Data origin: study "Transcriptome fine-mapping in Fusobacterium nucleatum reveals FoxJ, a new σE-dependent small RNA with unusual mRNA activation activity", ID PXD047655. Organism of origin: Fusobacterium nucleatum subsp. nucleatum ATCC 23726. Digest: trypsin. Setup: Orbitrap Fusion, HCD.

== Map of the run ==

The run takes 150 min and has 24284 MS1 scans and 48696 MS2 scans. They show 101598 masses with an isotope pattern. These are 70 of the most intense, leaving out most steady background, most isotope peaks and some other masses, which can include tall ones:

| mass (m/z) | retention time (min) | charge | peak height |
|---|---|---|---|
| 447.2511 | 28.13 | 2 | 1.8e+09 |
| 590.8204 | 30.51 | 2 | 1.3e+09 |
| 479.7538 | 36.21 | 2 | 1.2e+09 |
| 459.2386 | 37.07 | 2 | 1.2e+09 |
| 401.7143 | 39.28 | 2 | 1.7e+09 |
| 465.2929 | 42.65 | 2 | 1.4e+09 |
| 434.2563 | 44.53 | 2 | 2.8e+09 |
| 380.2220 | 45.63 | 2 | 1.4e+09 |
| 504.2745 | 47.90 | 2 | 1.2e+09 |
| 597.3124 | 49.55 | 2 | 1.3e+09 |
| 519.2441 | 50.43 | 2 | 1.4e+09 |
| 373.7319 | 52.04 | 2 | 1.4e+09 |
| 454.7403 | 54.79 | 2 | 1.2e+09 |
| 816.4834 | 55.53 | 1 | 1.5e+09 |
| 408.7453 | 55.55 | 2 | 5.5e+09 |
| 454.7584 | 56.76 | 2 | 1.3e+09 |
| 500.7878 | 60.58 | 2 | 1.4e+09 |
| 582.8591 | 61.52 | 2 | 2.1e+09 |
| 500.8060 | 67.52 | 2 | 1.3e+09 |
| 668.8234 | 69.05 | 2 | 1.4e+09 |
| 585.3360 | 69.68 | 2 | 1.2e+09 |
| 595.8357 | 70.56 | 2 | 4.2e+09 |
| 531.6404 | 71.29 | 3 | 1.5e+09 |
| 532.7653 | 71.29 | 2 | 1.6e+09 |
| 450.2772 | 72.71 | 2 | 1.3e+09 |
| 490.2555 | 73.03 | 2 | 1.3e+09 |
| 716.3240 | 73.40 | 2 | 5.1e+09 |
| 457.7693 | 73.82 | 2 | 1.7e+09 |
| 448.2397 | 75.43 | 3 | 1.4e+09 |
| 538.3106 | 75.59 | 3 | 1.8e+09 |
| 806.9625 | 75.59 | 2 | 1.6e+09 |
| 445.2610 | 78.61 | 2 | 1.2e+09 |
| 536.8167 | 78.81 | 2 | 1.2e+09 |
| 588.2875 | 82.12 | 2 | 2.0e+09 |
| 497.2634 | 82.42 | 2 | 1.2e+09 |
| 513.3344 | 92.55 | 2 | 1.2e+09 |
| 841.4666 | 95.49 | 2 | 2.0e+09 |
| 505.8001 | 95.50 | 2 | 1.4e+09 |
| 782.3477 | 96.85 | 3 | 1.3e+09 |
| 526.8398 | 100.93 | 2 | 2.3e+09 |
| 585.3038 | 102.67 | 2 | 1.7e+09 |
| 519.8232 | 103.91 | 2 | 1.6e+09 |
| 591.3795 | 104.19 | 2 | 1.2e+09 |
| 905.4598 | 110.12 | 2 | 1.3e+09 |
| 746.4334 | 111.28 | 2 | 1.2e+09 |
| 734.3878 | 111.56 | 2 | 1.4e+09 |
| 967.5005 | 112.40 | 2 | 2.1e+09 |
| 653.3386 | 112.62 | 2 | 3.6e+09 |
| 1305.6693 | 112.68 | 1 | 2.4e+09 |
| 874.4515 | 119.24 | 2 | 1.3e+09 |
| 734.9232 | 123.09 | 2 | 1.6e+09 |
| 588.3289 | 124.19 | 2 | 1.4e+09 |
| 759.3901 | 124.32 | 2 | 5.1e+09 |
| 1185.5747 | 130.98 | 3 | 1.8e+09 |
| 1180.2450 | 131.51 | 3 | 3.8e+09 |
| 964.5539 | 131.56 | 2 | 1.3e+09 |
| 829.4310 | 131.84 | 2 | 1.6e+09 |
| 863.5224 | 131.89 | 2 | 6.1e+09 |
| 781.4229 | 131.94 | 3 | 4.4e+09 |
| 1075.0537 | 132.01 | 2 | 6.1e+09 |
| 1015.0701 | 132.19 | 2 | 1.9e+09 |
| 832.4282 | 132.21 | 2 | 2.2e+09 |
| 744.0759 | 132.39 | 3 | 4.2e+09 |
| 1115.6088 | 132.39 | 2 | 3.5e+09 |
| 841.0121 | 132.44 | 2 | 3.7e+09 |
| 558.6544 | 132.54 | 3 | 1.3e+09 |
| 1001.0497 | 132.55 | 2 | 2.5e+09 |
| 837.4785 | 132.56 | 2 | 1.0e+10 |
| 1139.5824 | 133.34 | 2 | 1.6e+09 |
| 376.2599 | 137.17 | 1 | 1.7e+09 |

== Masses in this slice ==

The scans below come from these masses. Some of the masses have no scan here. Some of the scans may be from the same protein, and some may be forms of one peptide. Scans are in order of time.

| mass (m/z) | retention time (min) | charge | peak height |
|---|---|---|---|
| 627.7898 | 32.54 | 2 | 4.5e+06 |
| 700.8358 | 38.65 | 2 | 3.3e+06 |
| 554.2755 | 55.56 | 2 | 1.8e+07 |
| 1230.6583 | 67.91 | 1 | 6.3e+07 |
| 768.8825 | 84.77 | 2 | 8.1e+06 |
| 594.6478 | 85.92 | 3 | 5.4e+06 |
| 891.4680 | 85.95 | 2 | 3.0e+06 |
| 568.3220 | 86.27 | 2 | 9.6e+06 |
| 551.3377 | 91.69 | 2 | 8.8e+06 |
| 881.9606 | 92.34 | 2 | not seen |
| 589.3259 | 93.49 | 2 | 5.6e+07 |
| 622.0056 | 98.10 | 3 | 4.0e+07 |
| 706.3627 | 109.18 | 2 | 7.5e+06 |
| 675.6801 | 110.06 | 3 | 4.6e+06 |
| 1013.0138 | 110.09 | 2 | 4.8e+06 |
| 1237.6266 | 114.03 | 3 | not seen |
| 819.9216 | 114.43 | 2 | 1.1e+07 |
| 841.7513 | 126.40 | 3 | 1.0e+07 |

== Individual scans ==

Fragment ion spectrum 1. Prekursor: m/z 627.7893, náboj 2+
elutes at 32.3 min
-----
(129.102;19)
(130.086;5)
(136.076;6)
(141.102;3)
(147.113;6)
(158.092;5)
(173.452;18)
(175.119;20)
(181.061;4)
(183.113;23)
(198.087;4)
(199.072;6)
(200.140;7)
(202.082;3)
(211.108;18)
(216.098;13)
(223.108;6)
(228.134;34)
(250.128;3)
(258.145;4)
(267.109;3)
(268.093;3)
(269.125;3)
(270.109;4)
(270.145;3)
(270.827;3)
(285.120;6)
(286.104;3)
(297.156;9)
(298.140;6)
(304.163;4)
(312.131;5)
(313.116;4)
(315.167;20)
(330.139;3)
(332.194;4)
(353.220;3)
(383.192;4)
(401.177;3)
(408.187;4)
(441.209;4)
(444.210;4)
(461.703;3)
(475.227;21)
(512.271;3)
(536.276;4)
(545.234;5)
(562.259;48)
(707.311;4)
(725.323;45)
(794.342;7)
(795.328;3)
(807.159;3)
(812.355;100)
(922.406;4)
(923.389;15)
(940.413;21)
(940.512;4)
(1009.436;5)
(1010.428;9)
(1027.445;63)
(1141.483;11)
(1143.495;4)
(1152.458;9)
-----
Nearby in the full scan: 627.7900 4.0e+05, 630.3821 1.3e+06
Fragment assignments: 136.076 imm(Y), 158.092 y(1)-NH3, 175.119 y(1), 198.087 SQ-H2O internal, 200.140 a(2), 202.082 NS internal, 211.108 b(2)-NH3, 216.098 SQ internal, 228.134 b(2), 297.156 b(3)-H2O, 298.140 b(3)-NH3, 304.163 y(2), 312.131 NSQ-H2O internal, 315.167 b(3), 330.139 NSQ internal, 401.177 y(3)-NH3, 461.703 y(8)-H2O++, 475.227 y(4), 545.234 y(5)-NH3, 562.259 y(5), 707.311 y(6)-H2O, 725.323 y(6), 794.342 y(7)-H2O, 795.328 y(7)-NH3, 812.355 y(7), 922.406 y(8)-H2O, 923.389 y(8)-NH3, 940.413 y(8), 1009.436 y(9)-H2O, 1010.428 y(9)-NH3, 1027.445 y(9), 1141.483 y(10)
Putative peptide: LNSQSYSGNER (confidence 99%)
From: ABC transporter, substrate-binding protein, family 5 (oppA2, D5RBS0)

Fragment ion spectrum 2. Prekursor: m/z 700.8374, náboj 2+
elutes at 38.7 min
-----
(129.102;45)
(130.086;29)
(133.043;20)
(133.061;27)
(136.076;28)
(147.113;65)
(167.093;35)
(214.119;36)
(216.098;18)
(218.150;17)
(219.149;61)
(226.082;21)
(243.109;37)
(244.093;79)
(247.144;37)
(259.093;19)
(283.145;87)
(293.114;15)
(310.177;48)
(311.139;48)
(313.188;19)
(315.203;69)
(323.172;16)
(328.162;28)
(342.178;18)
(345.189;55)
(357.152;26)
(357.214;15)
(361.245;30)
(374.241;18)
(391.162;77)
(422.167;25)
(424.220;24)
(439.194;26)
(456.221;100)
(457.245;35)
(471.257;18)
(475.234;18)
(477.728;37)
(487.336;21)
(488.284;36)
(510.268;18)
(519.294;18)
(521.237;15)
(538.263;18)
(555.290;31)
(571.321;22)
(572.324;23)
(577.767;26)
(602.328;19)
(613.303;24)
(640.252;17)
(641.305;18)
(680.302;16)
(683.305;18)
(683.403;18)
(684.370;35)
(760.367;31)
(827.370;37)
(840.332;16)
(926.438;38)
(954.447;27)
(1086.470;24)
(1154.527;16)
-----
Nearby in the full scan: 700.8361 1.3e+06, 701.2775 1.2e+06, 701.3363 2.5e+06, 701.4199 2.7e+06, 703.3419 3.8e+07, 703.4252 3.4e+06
Fragment assignments: 129.102 y(1)-H2O, 130.086 y(1)-NH3, 133.043 imm(C(cam)), 147.113 y(1), 218.150 y(2), 219.149 a(2), 247.144 b(2), 315.203 y(3), 475.234 y(4), 477.728 y(8)++, 577.767 y(10)++, 641.305 b(5), 760.367 y(7), 827.370 b(7), 926.438 b(8), 954.447 y(8), 1086.470 b(9), 1154.527 y(10)
Putative peptide: FVAEH[Carbamidomethyl]GEVC[Carbamidomethyl]PAK (confidence 75%) or another sequence or form (confidence 25%)
From: Alkyl hydroperoxide reductase C (ahpC, D5RDF0), if the peptide is right

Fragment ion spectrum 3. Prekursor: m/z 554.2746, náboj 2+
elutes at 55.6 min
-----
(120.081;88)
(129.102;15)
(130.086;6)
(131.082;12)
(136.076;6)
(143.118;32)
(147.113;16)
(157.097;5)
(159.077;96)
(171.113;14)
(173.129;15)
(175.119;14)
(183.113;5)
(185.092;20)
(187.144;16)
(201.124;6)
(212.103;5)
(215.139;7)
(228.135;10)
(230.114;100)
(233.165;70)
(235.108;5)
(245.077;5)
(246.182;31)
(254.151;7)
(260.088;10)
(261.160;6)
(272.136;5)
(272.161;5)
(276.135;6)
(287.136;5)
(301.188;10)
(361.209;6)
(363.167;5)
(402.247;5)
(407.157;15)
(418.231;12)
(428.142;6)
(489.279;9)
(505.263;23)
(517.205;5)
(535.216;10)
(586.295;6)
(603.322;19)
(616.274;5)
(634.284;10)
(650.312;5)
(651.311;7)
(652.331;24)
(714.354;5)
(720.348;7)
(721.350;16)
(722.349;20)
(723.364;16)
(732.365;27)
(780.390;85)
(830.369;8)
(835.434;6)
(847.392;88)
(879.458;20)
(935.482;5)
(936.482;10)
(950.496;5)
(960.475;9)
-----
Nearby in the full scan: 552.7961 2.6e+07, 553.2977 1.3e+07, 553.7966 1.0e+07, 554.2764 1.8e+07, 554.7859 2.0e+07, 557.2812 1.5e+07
Fragment assignments: 120.081 imm(F), 175.119 y(1), 233.165 a(2), 261.160 b(2), 272.136 y(2)-NH3, 402.247 y(3), 489.279 y(4), 586.295 y(5)-NH3, 603.322 y(5), 714.354 y(6)-H2O, 732.365 y(6), 830.369 y(7)-NH3, 847.392 y(7), 960.475 y(8)
Putative peptide: FIDENSLNR (confidence 99%)
From: MutS domain V protein (mutS3, D5RCR3)
Likely co-fragmented peptide: TGAVGAFSGDVK [z=2] - 147.113 y(1), 159.077 b(2), 230.114 b(3), 246.182 y(2), 361.209 y(3), 418.231 y(4), 505.263 y(5), 652.331 y(6), 723.364 y(7), 780.390 y(8), 879.458 y(9), 950.496 y(10)

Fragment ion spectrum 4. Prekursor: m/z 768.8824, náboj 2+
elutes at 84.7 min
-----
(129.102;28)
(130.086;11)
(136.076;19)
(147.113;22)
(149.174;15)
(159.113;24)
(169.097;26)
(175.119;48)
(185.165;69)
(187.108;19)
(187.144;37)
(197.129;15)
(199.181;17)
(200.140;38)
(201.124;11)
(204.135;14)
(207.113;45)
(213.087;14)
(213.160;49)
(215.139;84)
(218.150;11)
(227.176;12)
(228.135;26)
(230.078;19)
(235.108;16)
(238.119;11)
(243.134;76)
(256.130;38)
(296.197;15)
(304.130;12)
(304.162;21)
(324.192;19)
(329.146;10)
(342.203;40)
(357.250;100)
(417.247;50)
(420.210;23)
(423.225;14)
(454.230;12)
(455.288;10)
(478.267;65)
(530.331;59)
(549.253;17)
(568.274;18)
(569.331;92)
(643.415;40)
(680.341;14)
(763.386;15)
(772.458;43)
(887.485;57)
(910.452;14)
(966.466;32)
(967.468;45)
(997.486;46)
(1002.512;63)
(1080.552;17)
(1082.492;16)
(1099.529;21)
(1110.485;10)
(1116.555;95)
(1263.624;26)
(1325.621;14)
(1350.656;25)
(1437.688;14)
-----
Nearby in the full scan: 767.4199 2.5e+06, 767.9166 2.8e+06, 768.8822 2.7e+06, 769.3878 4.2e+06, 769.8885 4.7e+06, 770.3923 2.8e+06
Fragment assignments: 159.113 a(2), 169.097 b(2)-H2O, 175.119 y(1), 187.108 b(2), 256.130 b(3)-H2O, 304.162 y(2), 417.247 y(3), 530.331 y(4), 643.415 y(5), 772.458 y(6), 887.485 y(7), 1002.512 y(8), 1099.529 y(9)-NH3, 1116.555 y(9), 1263.624 y(10), 1350.656 y(11), 1437.688 y(12)
Putative peptide: VSSFNDDEIILER (confidence 99%)
From: ABC transporter, substrate-binding protein, family 5 (oppA2, D5RBS0)
Likely co-fragmented peptide: EIVLLGQNVNSYGK [z=2] - 147.113 y(1), 204.135 y(2), 243.134 b(2), 342.203 b(3), 454.230 y(4), 455.288 b(4), 568.274 y(5), 966.466 y(9)

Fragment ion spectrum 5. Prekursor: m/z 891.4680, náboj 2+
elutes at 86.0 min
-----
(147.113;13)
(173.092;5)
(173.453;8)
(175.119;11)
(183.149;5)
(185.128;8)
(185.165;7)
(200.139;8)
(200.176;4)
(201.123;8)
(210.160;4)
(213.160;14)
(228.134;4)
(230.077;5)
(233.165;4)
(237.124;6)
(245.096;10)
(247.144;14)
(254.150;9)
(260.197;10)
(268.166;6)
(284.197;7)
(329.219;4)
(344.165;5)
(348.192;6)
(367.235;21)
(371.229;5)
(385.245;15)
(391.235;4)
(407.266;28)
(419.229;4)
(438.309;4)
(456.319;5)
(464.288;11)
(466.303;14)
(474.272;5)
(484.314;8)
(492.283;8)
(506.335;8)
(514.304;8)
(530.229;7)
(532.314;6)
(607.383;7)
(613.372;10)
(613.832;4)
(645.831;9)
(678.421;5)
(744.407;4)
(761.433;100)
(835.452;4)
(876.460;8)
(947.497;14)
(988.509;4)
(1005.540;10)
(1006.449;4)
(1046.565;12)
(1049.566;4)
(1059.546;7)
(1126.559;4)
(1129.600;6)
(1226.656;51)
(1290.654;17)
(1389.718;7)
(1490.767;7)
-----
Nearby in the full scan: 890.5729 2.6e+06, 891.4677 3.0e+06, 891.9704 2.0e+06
Fragment assignments: 175.119 y(1), 200.176 a(2), 210.160 b(2)-H2O, 329.219 b(3), 344.165 PM[Oxidation]V internal, 419.229 TGFL internal, 464.288 a(4), 474.272 b(4)-H2O, 492.283 b(4), 530.229 PM[Oxidation]VAD internal, 613.832 y(12)-CH4SO++, 645.831 y(12)++, 744.407 y(7)-NH3, 761.433 y(7), 876.460 y(8), 947.497 y(9), 1046.565 y(10), 1129.600 y(11)-CH4SO, 1226.656 y(12)-CH4SO, 1290.654 y(12), 1389.718 y(13)-CH4SO, 1490.767 y(14)-CH4SO
Putative peptide: KVTYPM[Oxidation]VADPTGFLAR (confidence 90%)
From: Alkyl hydroperoxide reductase C (ahpC, D5RDF0)

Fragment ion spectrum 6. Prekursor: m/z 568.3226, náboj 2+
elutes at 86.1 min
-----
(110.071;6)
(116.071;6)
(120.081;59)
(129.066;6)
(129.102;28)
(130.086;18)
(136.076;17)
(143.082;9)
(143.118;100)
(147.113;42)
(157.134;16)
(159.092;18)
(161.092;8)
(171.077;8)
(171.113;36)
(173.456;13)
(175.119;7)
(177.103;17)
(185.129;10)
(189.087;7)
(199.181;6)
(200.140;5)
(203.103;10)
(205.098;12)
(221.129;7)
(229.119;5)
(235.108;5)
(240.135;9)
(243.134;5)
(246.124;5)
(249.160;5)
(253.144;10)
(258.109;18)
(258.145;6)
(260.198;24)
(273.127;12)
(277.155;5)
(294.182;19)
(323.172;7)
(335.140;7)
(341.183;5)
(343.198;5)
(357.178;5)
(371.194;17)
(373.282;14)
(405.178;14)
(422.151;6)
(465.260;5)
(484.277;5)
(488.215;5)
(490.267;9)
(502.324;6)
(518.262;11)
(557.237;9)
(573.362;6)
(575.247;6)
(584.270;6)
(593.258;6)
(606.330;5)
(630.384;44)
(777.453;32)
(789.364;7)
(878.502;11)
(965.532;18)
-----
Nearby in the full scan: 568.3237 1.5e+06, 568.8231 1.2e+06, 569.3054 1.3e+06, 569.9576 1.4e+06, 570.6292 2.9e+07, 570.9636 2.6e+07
Fragment assignments: 120.081 imm(F), 129.066 GA internal, 129.102 y(1)-H2O, 130.086 y(1)-NH3, 143.118 a(2), 147.113 y(1), 161.092 ST-CO internal, 171.077 ST-H2O internal, 171.113 b(2), 177.103 FG-CO internal, 189.087 ST internal, 205.098 FG internal, 240.135 b(3)-H2O, 243.134 EI internal, 258.109 GAE internal, 258.145 b(3), 260.198 y(2), 341.183 b(4)-H2O, 371.194 GAEI internal, 373.282 y(3), 405.178 FGAE internal, 502.324 y(4), 573.362 y(5), 630.384 y(6), 777.453 y(7), 878.502 y(8), 965.532 y(9)
Putative peptide: GLSTFGAEIIK (confidence 99%)
From: MutS domain V protein (mutS3, D5RCR3)

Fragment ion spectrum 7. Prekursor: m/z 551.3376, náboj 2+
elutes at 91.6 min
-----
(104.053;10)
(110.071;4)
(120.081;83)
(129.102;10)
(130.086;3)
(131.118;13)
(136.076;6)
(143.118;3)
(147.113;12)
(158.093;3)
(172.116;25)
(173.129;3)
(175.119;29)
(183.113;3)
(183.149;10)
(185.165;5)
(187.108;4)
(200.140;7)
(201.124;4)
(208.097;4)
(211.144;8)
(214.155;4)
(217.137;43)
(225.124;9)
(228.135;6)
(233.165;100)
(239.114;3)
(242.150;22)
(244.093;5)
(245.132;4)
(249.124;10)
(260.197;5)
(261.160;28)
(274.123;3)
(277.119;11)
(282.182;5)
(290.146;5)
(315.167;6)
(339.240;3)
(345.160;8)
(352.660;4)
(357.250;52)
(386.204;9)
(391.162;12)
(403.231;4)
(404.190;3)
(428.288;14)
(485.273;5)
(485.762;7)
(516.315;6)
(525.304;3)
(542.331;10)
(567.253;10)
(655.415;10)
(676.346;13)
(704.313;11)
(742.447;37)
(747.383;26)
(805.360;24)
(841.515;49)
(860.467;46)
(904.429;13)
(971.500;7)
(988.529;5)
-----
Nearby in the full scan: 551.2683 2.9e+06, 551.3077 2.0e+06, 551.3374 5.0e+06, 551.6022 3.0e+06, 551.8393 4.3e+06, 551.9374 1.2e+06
Fragment assignments: 120.081 imm(F), 129.102 y(1)-H2O, 130.086 y(1)-NH3, 147.113 y(1), 173.129 SL-CO internal, 183.113 SL-H2O internal, 183.149 PI-CO internal, 187.108 VS internal, 200.140 LN-CO internal, 201.124 SL internal, 211.144 PI internal, 228.135 LN internal, 233.165 a(2), 260.197 y(2), 261.160 b(2), 282.182 API internal, 315.167 SLN internal, 339.240 y(3)-H2O, 357.250 y(3), 386.204 SLNA internal, 428.288 y(4), 525.304 y(5)-NH3, 542.331 y(5), 655.415 y(6), 742.447 y(7), 841.515 y(8)
Putative peptide: FIVSLNAPIK (confidence 99%)
From: ABC transporter, substrate-binding protein, family 5 (oppA2, D5RBS0)

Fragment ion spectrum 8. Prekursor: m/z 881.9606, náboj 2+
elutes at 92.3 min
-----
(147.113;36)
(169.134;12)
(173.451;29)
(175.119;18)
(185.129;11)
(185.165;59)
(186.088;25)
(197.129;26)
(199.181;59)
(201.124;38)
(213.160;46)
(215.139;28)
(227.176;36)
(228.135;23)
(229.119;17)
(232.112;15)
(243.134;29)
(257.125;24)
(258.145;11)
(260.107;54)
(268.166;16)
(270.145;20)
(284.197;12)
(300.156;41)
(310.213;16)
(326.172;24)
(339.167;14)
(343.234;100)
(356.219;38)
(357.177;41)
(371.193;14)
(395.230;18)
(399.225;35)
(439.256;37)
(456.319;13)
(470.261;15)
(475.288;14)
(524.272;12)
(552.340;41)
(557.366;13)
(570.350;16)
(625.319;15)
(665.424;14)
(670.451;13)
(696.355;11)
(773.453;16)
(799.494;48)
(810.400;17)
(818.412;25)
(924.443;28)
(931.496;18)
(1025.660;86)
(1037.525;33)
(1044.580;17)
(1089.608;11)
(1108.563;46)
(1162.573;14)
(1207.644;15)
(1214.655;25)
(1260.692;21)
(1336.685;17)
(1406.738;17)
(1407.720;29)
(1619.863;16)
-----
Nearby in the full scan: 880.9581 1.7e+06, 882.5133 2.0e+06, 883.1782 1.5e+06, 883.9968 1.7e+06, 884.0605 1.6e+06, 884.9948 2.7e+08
Fragment assignments: 175.119 y(1), 186.088 b(2), 257.125 b(3), 339.167 b(4)-NH3, 818.412 y(8), 931.496 y(9), 1044.580 y(10), 1207.644 y(11), 1406.738 y(13)
Putative peptide: ANAVAQYLIAQGVSSNR via the M+1 peak (confidence 80%) or another sequence or form (confidence 20%)
From: OmpA family protein (pdsO, D5REW7), if the peptide is right

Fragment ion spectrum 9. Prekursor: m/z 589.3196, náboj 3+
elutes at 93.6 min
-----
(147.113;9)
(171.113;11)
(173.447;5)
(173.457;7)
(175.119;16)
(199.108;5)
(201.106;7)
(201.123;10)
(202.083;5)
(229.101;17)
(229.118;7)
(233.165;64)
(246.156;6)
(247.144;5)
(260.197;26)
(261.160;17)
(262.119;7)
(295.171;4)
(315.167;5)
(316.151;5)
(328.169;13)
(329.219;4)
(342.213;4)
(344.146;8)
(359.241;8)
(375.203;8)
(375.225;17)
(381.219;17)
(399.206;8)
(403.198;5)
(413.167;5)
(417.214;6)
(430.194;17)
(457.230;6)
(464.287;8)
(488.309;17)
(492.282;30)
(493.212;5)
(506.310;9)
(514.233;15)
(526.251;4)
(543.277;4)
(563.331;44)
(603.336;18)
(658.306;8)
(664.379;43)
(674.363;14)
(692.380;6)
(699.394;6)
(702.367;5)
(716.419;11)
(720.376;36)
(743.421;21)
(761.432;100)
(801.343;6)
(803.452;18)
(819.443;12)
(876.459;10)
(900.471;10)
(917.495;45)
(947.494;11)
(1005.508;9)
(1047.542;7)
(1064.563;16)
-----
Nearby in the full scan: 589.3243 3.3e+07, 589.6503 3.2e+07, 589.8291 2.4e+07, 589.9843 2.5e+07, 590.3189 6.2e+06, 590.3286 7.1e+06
Relative to scan 5, this peptide measures about 15.98 Da lighter. Recurring here: scan 5's b(3), b(4), y(1), y(7), y(8) and y(9).
Fragment assignments: 171.113 VA internal, 175.119 y(1), 199.108 PT internal, 201.106 PM-CO internal, 201.123 VT internal, 229.101 PM internal, 246.156 y(2), 295.171 b(5)++, 328.169 PMV internal, 329.219 b(3), 342.213 y(3)-NH3, 359.241 y(3), 381.219 y(7)++, 399.206 PMVA internal, 403.198 PTGF internal, 464.287 a(4), 492.282 b(4), 493.212 TYPM internal, 506.310 y(4), 514.233 PMVAD internal, 563.331 y(5), 664.379 y(6), 692.380 a(6), 702.367 b(6)-H2O, 720.376 b(6), 743.421 y(7)-H2O, 761.432 y(7), 819.443 b(7), 876.459 y(8), 947.494 y(9), 1005.508 b(9)
Putative peptide: KVTYPMVADPTGFLAR (confidence 90%)
From: Alkyl hydroperoxide reductase C (ahpC, D5RDF0)
Likely co-fragmented peptide: IFNSLDIDLK [z=2] - 147.113 y(1), 260.197 y(2), 261.160 b(2), 375.203 b(3), 375.225 y(3), 488.309 y(4), 603.336 y(5), 716.419 y(6), 803.452 y(7), 917.495 y(8), 1064.563 y(9)

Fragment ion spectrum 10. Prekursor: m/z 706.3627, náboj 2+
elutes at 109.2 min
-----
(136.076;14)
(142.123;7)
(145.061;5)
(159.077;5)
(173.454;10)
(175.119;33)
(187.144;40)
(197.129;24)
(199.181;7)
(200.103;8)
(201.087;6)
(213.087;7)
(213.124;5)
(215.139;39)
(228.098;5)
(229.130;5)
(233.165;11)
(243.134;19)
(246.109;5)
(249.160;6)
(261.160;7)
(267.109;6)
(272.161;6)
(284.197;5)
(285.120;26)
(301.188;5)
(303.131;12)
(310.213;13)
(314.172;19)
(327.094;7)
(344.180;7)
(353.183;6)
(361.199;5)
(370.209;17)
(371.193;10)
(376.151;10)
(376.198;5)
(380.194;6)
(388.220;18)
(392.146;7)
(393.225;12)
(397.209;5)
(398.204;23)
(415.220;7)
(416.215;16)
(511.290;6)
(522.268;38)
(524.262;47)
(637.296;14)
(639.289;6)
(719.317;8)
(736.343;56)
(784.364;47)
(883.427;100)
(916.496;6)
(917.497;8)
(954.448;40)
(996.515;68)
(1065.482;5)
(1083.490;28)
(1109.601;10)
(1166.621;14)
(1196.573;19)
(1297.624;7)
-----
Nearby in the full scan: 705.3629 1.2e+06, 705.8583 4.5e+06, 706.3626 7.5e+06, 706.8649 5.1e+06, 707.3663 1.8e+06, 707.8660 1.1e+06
Fragment assignments: 145.061 b(2), 159.077 GT internal, 175.119 y(1), 228.098 b(3)-H2O, 229.130 y(2)-NH3, 246.109 b(3), 272.161 TGL internal, 284.197 GLI internal, 285.120 b(4)-H2O, 303.131 b(4), 376.198 y(3)-NH3, 388.220 a(5), 392.146 FDE internal, 393.225 y(3), 398.204 b(5)-H2O, 416.215 b(5), 511.290 b(6)-H2O, 522.268 y(4), 637.296 y(5), 784.364 y(6), 883.427 y(7), 996.515 y(8), 1109.601 y(9), 1166.621 y(10)
Putative peptide: SGTGLIVFDEFAR (confidence 99%)
From: MutS domain V protein (mutS3, D5RCR3)
Likely co-fragmented peptide: ITLEAFPDYWR [z=2] - 215.139 b(2), 361.199 y(2), 524.262 y(3), 639.289 y(4), 736.343 y(5), 954.448 y(7), 1083.490 y(8), 1196.573 y(9), 1297.624 y(10)

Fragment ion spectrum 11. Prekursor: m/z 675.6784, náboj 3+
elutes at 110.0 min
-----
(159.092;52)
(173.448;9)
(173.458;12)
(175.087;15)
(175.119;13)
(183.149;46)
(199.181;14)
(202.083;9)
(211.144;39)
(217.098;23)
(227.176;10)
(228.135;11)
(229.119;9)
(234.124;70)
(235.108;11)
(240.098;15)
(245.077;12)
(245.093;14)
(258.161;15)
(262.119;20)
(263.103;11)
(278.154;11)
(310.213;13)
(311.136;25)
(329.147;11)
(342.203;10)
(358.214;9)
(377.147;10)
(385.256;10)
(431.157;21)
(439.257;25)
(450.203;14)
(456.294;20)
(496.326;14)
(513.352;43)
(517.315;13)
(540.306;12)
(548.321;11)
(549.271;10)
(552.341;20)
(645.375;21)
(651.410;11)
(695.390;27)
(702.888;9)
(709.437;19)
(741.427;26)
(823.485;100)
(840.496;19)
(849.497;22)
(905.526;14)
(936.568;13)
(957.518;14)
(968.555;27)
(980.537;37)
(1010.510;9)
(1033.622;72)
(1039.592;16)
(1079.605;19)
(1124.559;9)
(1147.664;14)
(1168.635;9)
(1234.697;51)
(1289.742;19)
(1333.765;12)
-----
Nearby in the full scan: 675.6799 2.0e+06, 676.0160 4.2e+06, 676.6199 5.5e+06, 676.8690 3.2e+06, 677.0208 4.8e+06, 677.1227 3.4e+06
Fragment assignments: 159.092 imm(W), 234.124 a(2), 245.093 b(2)-NH3, 262.119 b(2), 358.214 PIF internal, 377.147 b(3), 431.157 DEW internal, 496.326 y(4)-NH3, 513.352 y(4), 517.315 y(8)++, 823.485 y(6), 936.568 y(7), 1033.622 y(8), 1147.664 y(9), 1234.697 y(10), 1333.765 y(11)
Putative peptide: NFDEWVSNPIFYPIRK (confidence 99%)
From: ABC transporter, substrate-binding protein, family 5 (oppA2, D5RBS0)

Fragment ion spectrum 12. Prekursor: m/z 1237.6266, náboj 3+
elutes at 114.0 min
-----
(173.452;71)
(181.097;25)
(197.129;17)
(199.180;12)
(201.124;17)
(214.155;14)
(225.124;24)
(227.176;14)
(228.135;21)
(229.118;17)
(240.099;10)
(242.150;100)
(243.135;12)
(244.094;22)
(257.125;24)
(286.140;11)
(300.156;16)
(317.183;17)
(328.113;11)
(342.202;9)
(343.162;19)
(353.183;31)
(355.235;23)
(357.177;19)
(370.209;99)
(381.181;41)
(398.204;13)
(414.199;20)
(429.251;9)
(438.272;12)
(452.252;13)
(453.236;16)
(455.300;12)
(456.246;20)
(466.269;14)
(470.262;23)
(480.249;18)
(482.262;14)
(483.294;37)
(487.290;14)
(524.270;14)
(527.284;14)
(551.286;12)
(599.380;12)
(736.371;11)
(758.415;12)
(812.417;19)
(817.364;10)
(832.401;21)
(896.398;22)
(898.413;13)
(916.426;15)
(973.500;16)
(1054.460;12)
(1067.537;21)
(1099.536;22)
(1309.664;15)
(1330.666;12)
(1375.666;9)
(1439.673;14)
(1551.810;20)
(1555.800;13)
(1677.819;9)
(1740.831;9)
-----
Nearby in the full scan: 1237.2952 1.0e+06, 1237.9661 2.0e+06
Fragment assignments: none
Putative peptide: no reliable match

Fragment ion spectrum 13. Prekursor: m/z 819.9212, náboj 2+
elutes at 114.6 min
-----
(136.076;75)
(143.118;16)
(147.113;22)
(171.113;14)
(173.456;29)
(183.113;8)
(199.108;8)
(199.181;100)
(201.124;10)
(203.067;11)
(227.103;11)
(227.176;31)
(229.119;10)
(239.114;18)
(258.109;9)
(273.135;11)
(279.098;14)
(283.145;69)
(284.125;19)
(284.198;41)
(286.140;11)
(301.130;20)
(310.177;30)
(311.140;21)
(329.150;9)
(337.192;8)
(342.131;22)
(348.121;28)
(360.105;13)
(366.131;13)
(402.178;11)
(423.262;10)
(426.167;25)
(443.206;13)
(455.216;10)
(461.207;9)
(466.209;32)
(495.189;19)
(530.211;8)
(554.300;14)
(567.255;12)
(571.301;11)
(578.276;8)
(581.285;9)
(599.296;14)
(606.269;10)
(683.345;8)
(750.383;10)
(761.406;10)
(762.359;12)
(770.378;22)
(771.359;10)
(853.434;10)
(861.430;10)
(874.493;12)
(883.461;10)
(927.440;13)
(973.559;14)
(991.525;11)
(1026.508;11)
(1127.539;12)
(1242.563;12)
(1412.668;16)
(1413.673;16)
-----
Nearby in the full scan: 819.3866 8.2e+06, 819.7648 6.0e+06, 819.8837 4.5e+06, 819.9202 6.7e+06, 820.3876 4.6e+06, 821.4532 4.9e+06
Fragment assignments: 136.076 imm(Y), 147.113 y(1), 199.181 a(2), 227.176 b(2), 284.198 b(3), 286.140 GLD internal, 310.177 y(2), 348.121 SEM internal, 360.105 DDE internal, 423.262 y(3), 461.207 ISEM internal, 554.300 y(4), 683.345 y(5), 770.378 y(6), 883.461 y(7), 1127.539 y(9), 1242.563 y(10), 1412.668 y(12), 1413.673 y(12) 13C
Putative peptide: LIGLDDEISEMIYK (confidence 99%)
From: MutS domain V protein (mutS3, D5RCR3)
Likely co-fragmented peptide: FYDSVVGVGFTHYF [z=2] - 311.140 b(2), 329.150 y(2), 426.167 b(3), 466.209 y(3), 567.255 y(4), 927.440 y(8), 1026.508 y(9)

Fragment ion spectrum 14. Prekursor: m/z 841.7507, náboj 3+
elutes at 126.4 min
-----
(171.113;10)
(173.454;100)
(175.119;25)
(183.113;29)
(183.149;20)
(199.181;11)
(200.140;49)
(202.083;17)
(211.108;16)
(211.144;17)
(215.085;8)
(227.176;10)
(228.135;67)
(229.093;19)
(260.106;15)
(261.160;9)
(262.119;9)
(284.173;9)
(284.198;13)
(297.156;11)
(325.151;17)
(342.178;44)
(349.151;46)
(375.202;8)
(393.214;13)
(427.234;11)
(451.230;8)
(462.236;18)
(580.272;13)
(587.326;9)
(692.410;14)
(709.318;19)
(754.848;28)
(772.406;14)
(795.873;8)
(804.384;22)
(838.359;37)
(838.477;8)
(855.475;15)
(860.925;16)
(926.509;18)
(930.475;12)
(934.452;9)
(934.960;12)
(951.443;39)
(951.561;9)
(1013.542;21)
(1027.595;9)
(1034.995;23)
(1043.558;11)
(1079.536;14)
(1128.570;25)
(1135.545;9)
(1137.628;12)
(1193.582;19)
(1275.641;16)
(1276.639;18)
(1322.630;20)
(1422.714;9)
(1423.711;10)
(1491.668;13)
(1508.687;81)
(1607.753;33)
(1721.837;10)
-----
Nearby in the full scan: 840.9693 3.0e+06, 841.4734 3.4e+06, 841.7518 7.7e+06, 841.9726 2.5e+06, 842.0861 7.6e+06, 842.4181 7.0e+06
Fragment assignments: 175.119 y(1), 200.140 a(2), 202.083 SN internal, 211.108 b(2)-NH3, 228.135 b(2), 229.093 NN internal, 261.160 FL internal, 262.119 NF internal, 325.151 b(3)-NH3, 342.178 b(3), 349.151 SNF internal, 375.202 NFL internal, 451.230 y(3), 462.236 LSNF internal, 580.272 y(4), 709.318 y(5), 754.848 y(12)++, 795.873 y(13)-NH3++, 804.384 y(13)++, 838.359 y(6), 860.925 y(14)++, 934.452 y(15)++, 934.960 y(15)++ 13C, 951.443 y(7), 1034.995 y(17)++, 1079.536 y(8), 1193.582 y(9), 1322.630 y(10), 1491.668 y(12)-NH3, 1508.687 y(12), 1607.753 y(13)
Putative peptide: LNNLSNFLVGEENKLEEEFER (confidence 99%)
From: MutS domain V protein (mutS3, D5RCR3)
Likely co-fragmented peptide: GAMFFDSAYSFGIIR [z=2] - 260.106 b(3), 692.410 y(6), 855.475 y(7), 926.509 y(8), 1013.542 y(9), 1128.570 y(10), 1275.641 y(11), 1422.714 y(12)

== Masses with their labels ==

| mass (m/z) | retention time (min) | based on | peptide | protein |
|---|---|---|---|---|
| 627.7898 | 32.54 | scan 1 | LNSQSYSGNER | oppA2 |
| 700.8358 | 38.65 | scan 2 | FVAEH[Carbamidomethyl]GEVC[Carbamidomethyl]PAK (uncertain) | ahpC, if the peptide is right |
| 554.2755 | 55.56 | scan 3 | FIDENSLNR | mutS3 |
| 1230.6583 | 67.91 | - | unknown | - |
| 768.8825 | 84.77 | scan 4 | VSSFNDDEIILER | oppA2 |
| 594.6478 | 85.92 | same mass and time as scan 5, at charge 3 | KVTYPM[Oxidation]VADPTGFLAR | ahpC |
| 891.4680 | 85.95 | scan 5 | KVTYPM[Oxidation]VADPTGFLAR | ahpC |
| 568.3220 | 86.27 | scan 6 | GLSTFGAEIIK | mutS3 |
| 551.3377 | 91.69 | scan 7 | FIVSLNAPIK | oppA2 |
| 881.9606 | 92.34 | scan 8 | ANAVAQYLIAQGVSSNR via the M+1 peak (uncertain) | pdsO, if the peptide is right |
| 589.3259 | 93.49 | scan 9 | KVTYPMVADPTGFLAR | ahpC |
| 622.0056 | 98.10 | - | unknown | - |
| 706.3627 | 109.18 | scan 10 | SGTGLIVFDEFAR | mutS3 |
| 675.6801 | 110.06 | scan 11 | NFDEWVSNPIFYPIRK | oppA2 |
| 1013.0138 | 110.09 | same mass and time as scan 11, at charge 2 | NFDEWVSNPIFYPIRK | oppA2 |
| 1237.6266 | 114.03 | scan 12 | unknown | - |
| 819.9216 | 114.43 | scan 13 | LIGLDDEISEMIYK | mutS3 |
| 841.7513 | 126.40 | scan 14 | LNNLSNFLVGEENKLEEEFER | mutS3 |

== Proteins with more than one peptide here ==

- Scans 1, 4, 7 and 11: 4 peptides of ABC transporter, substrate-binding protein, family 5 (oppA2, D5RBS0). These scans cover residues 45-55, 158-183 and 201-213 of its 474 residues.
- Scans 3, 6, 10, 13 and 14: 5 peptides of MutS domain V protein (mutS3, D5RCR3). These scans cover residues 3-11, 32-52, 341-351, 361-373 and 467-480 of its 487 residues.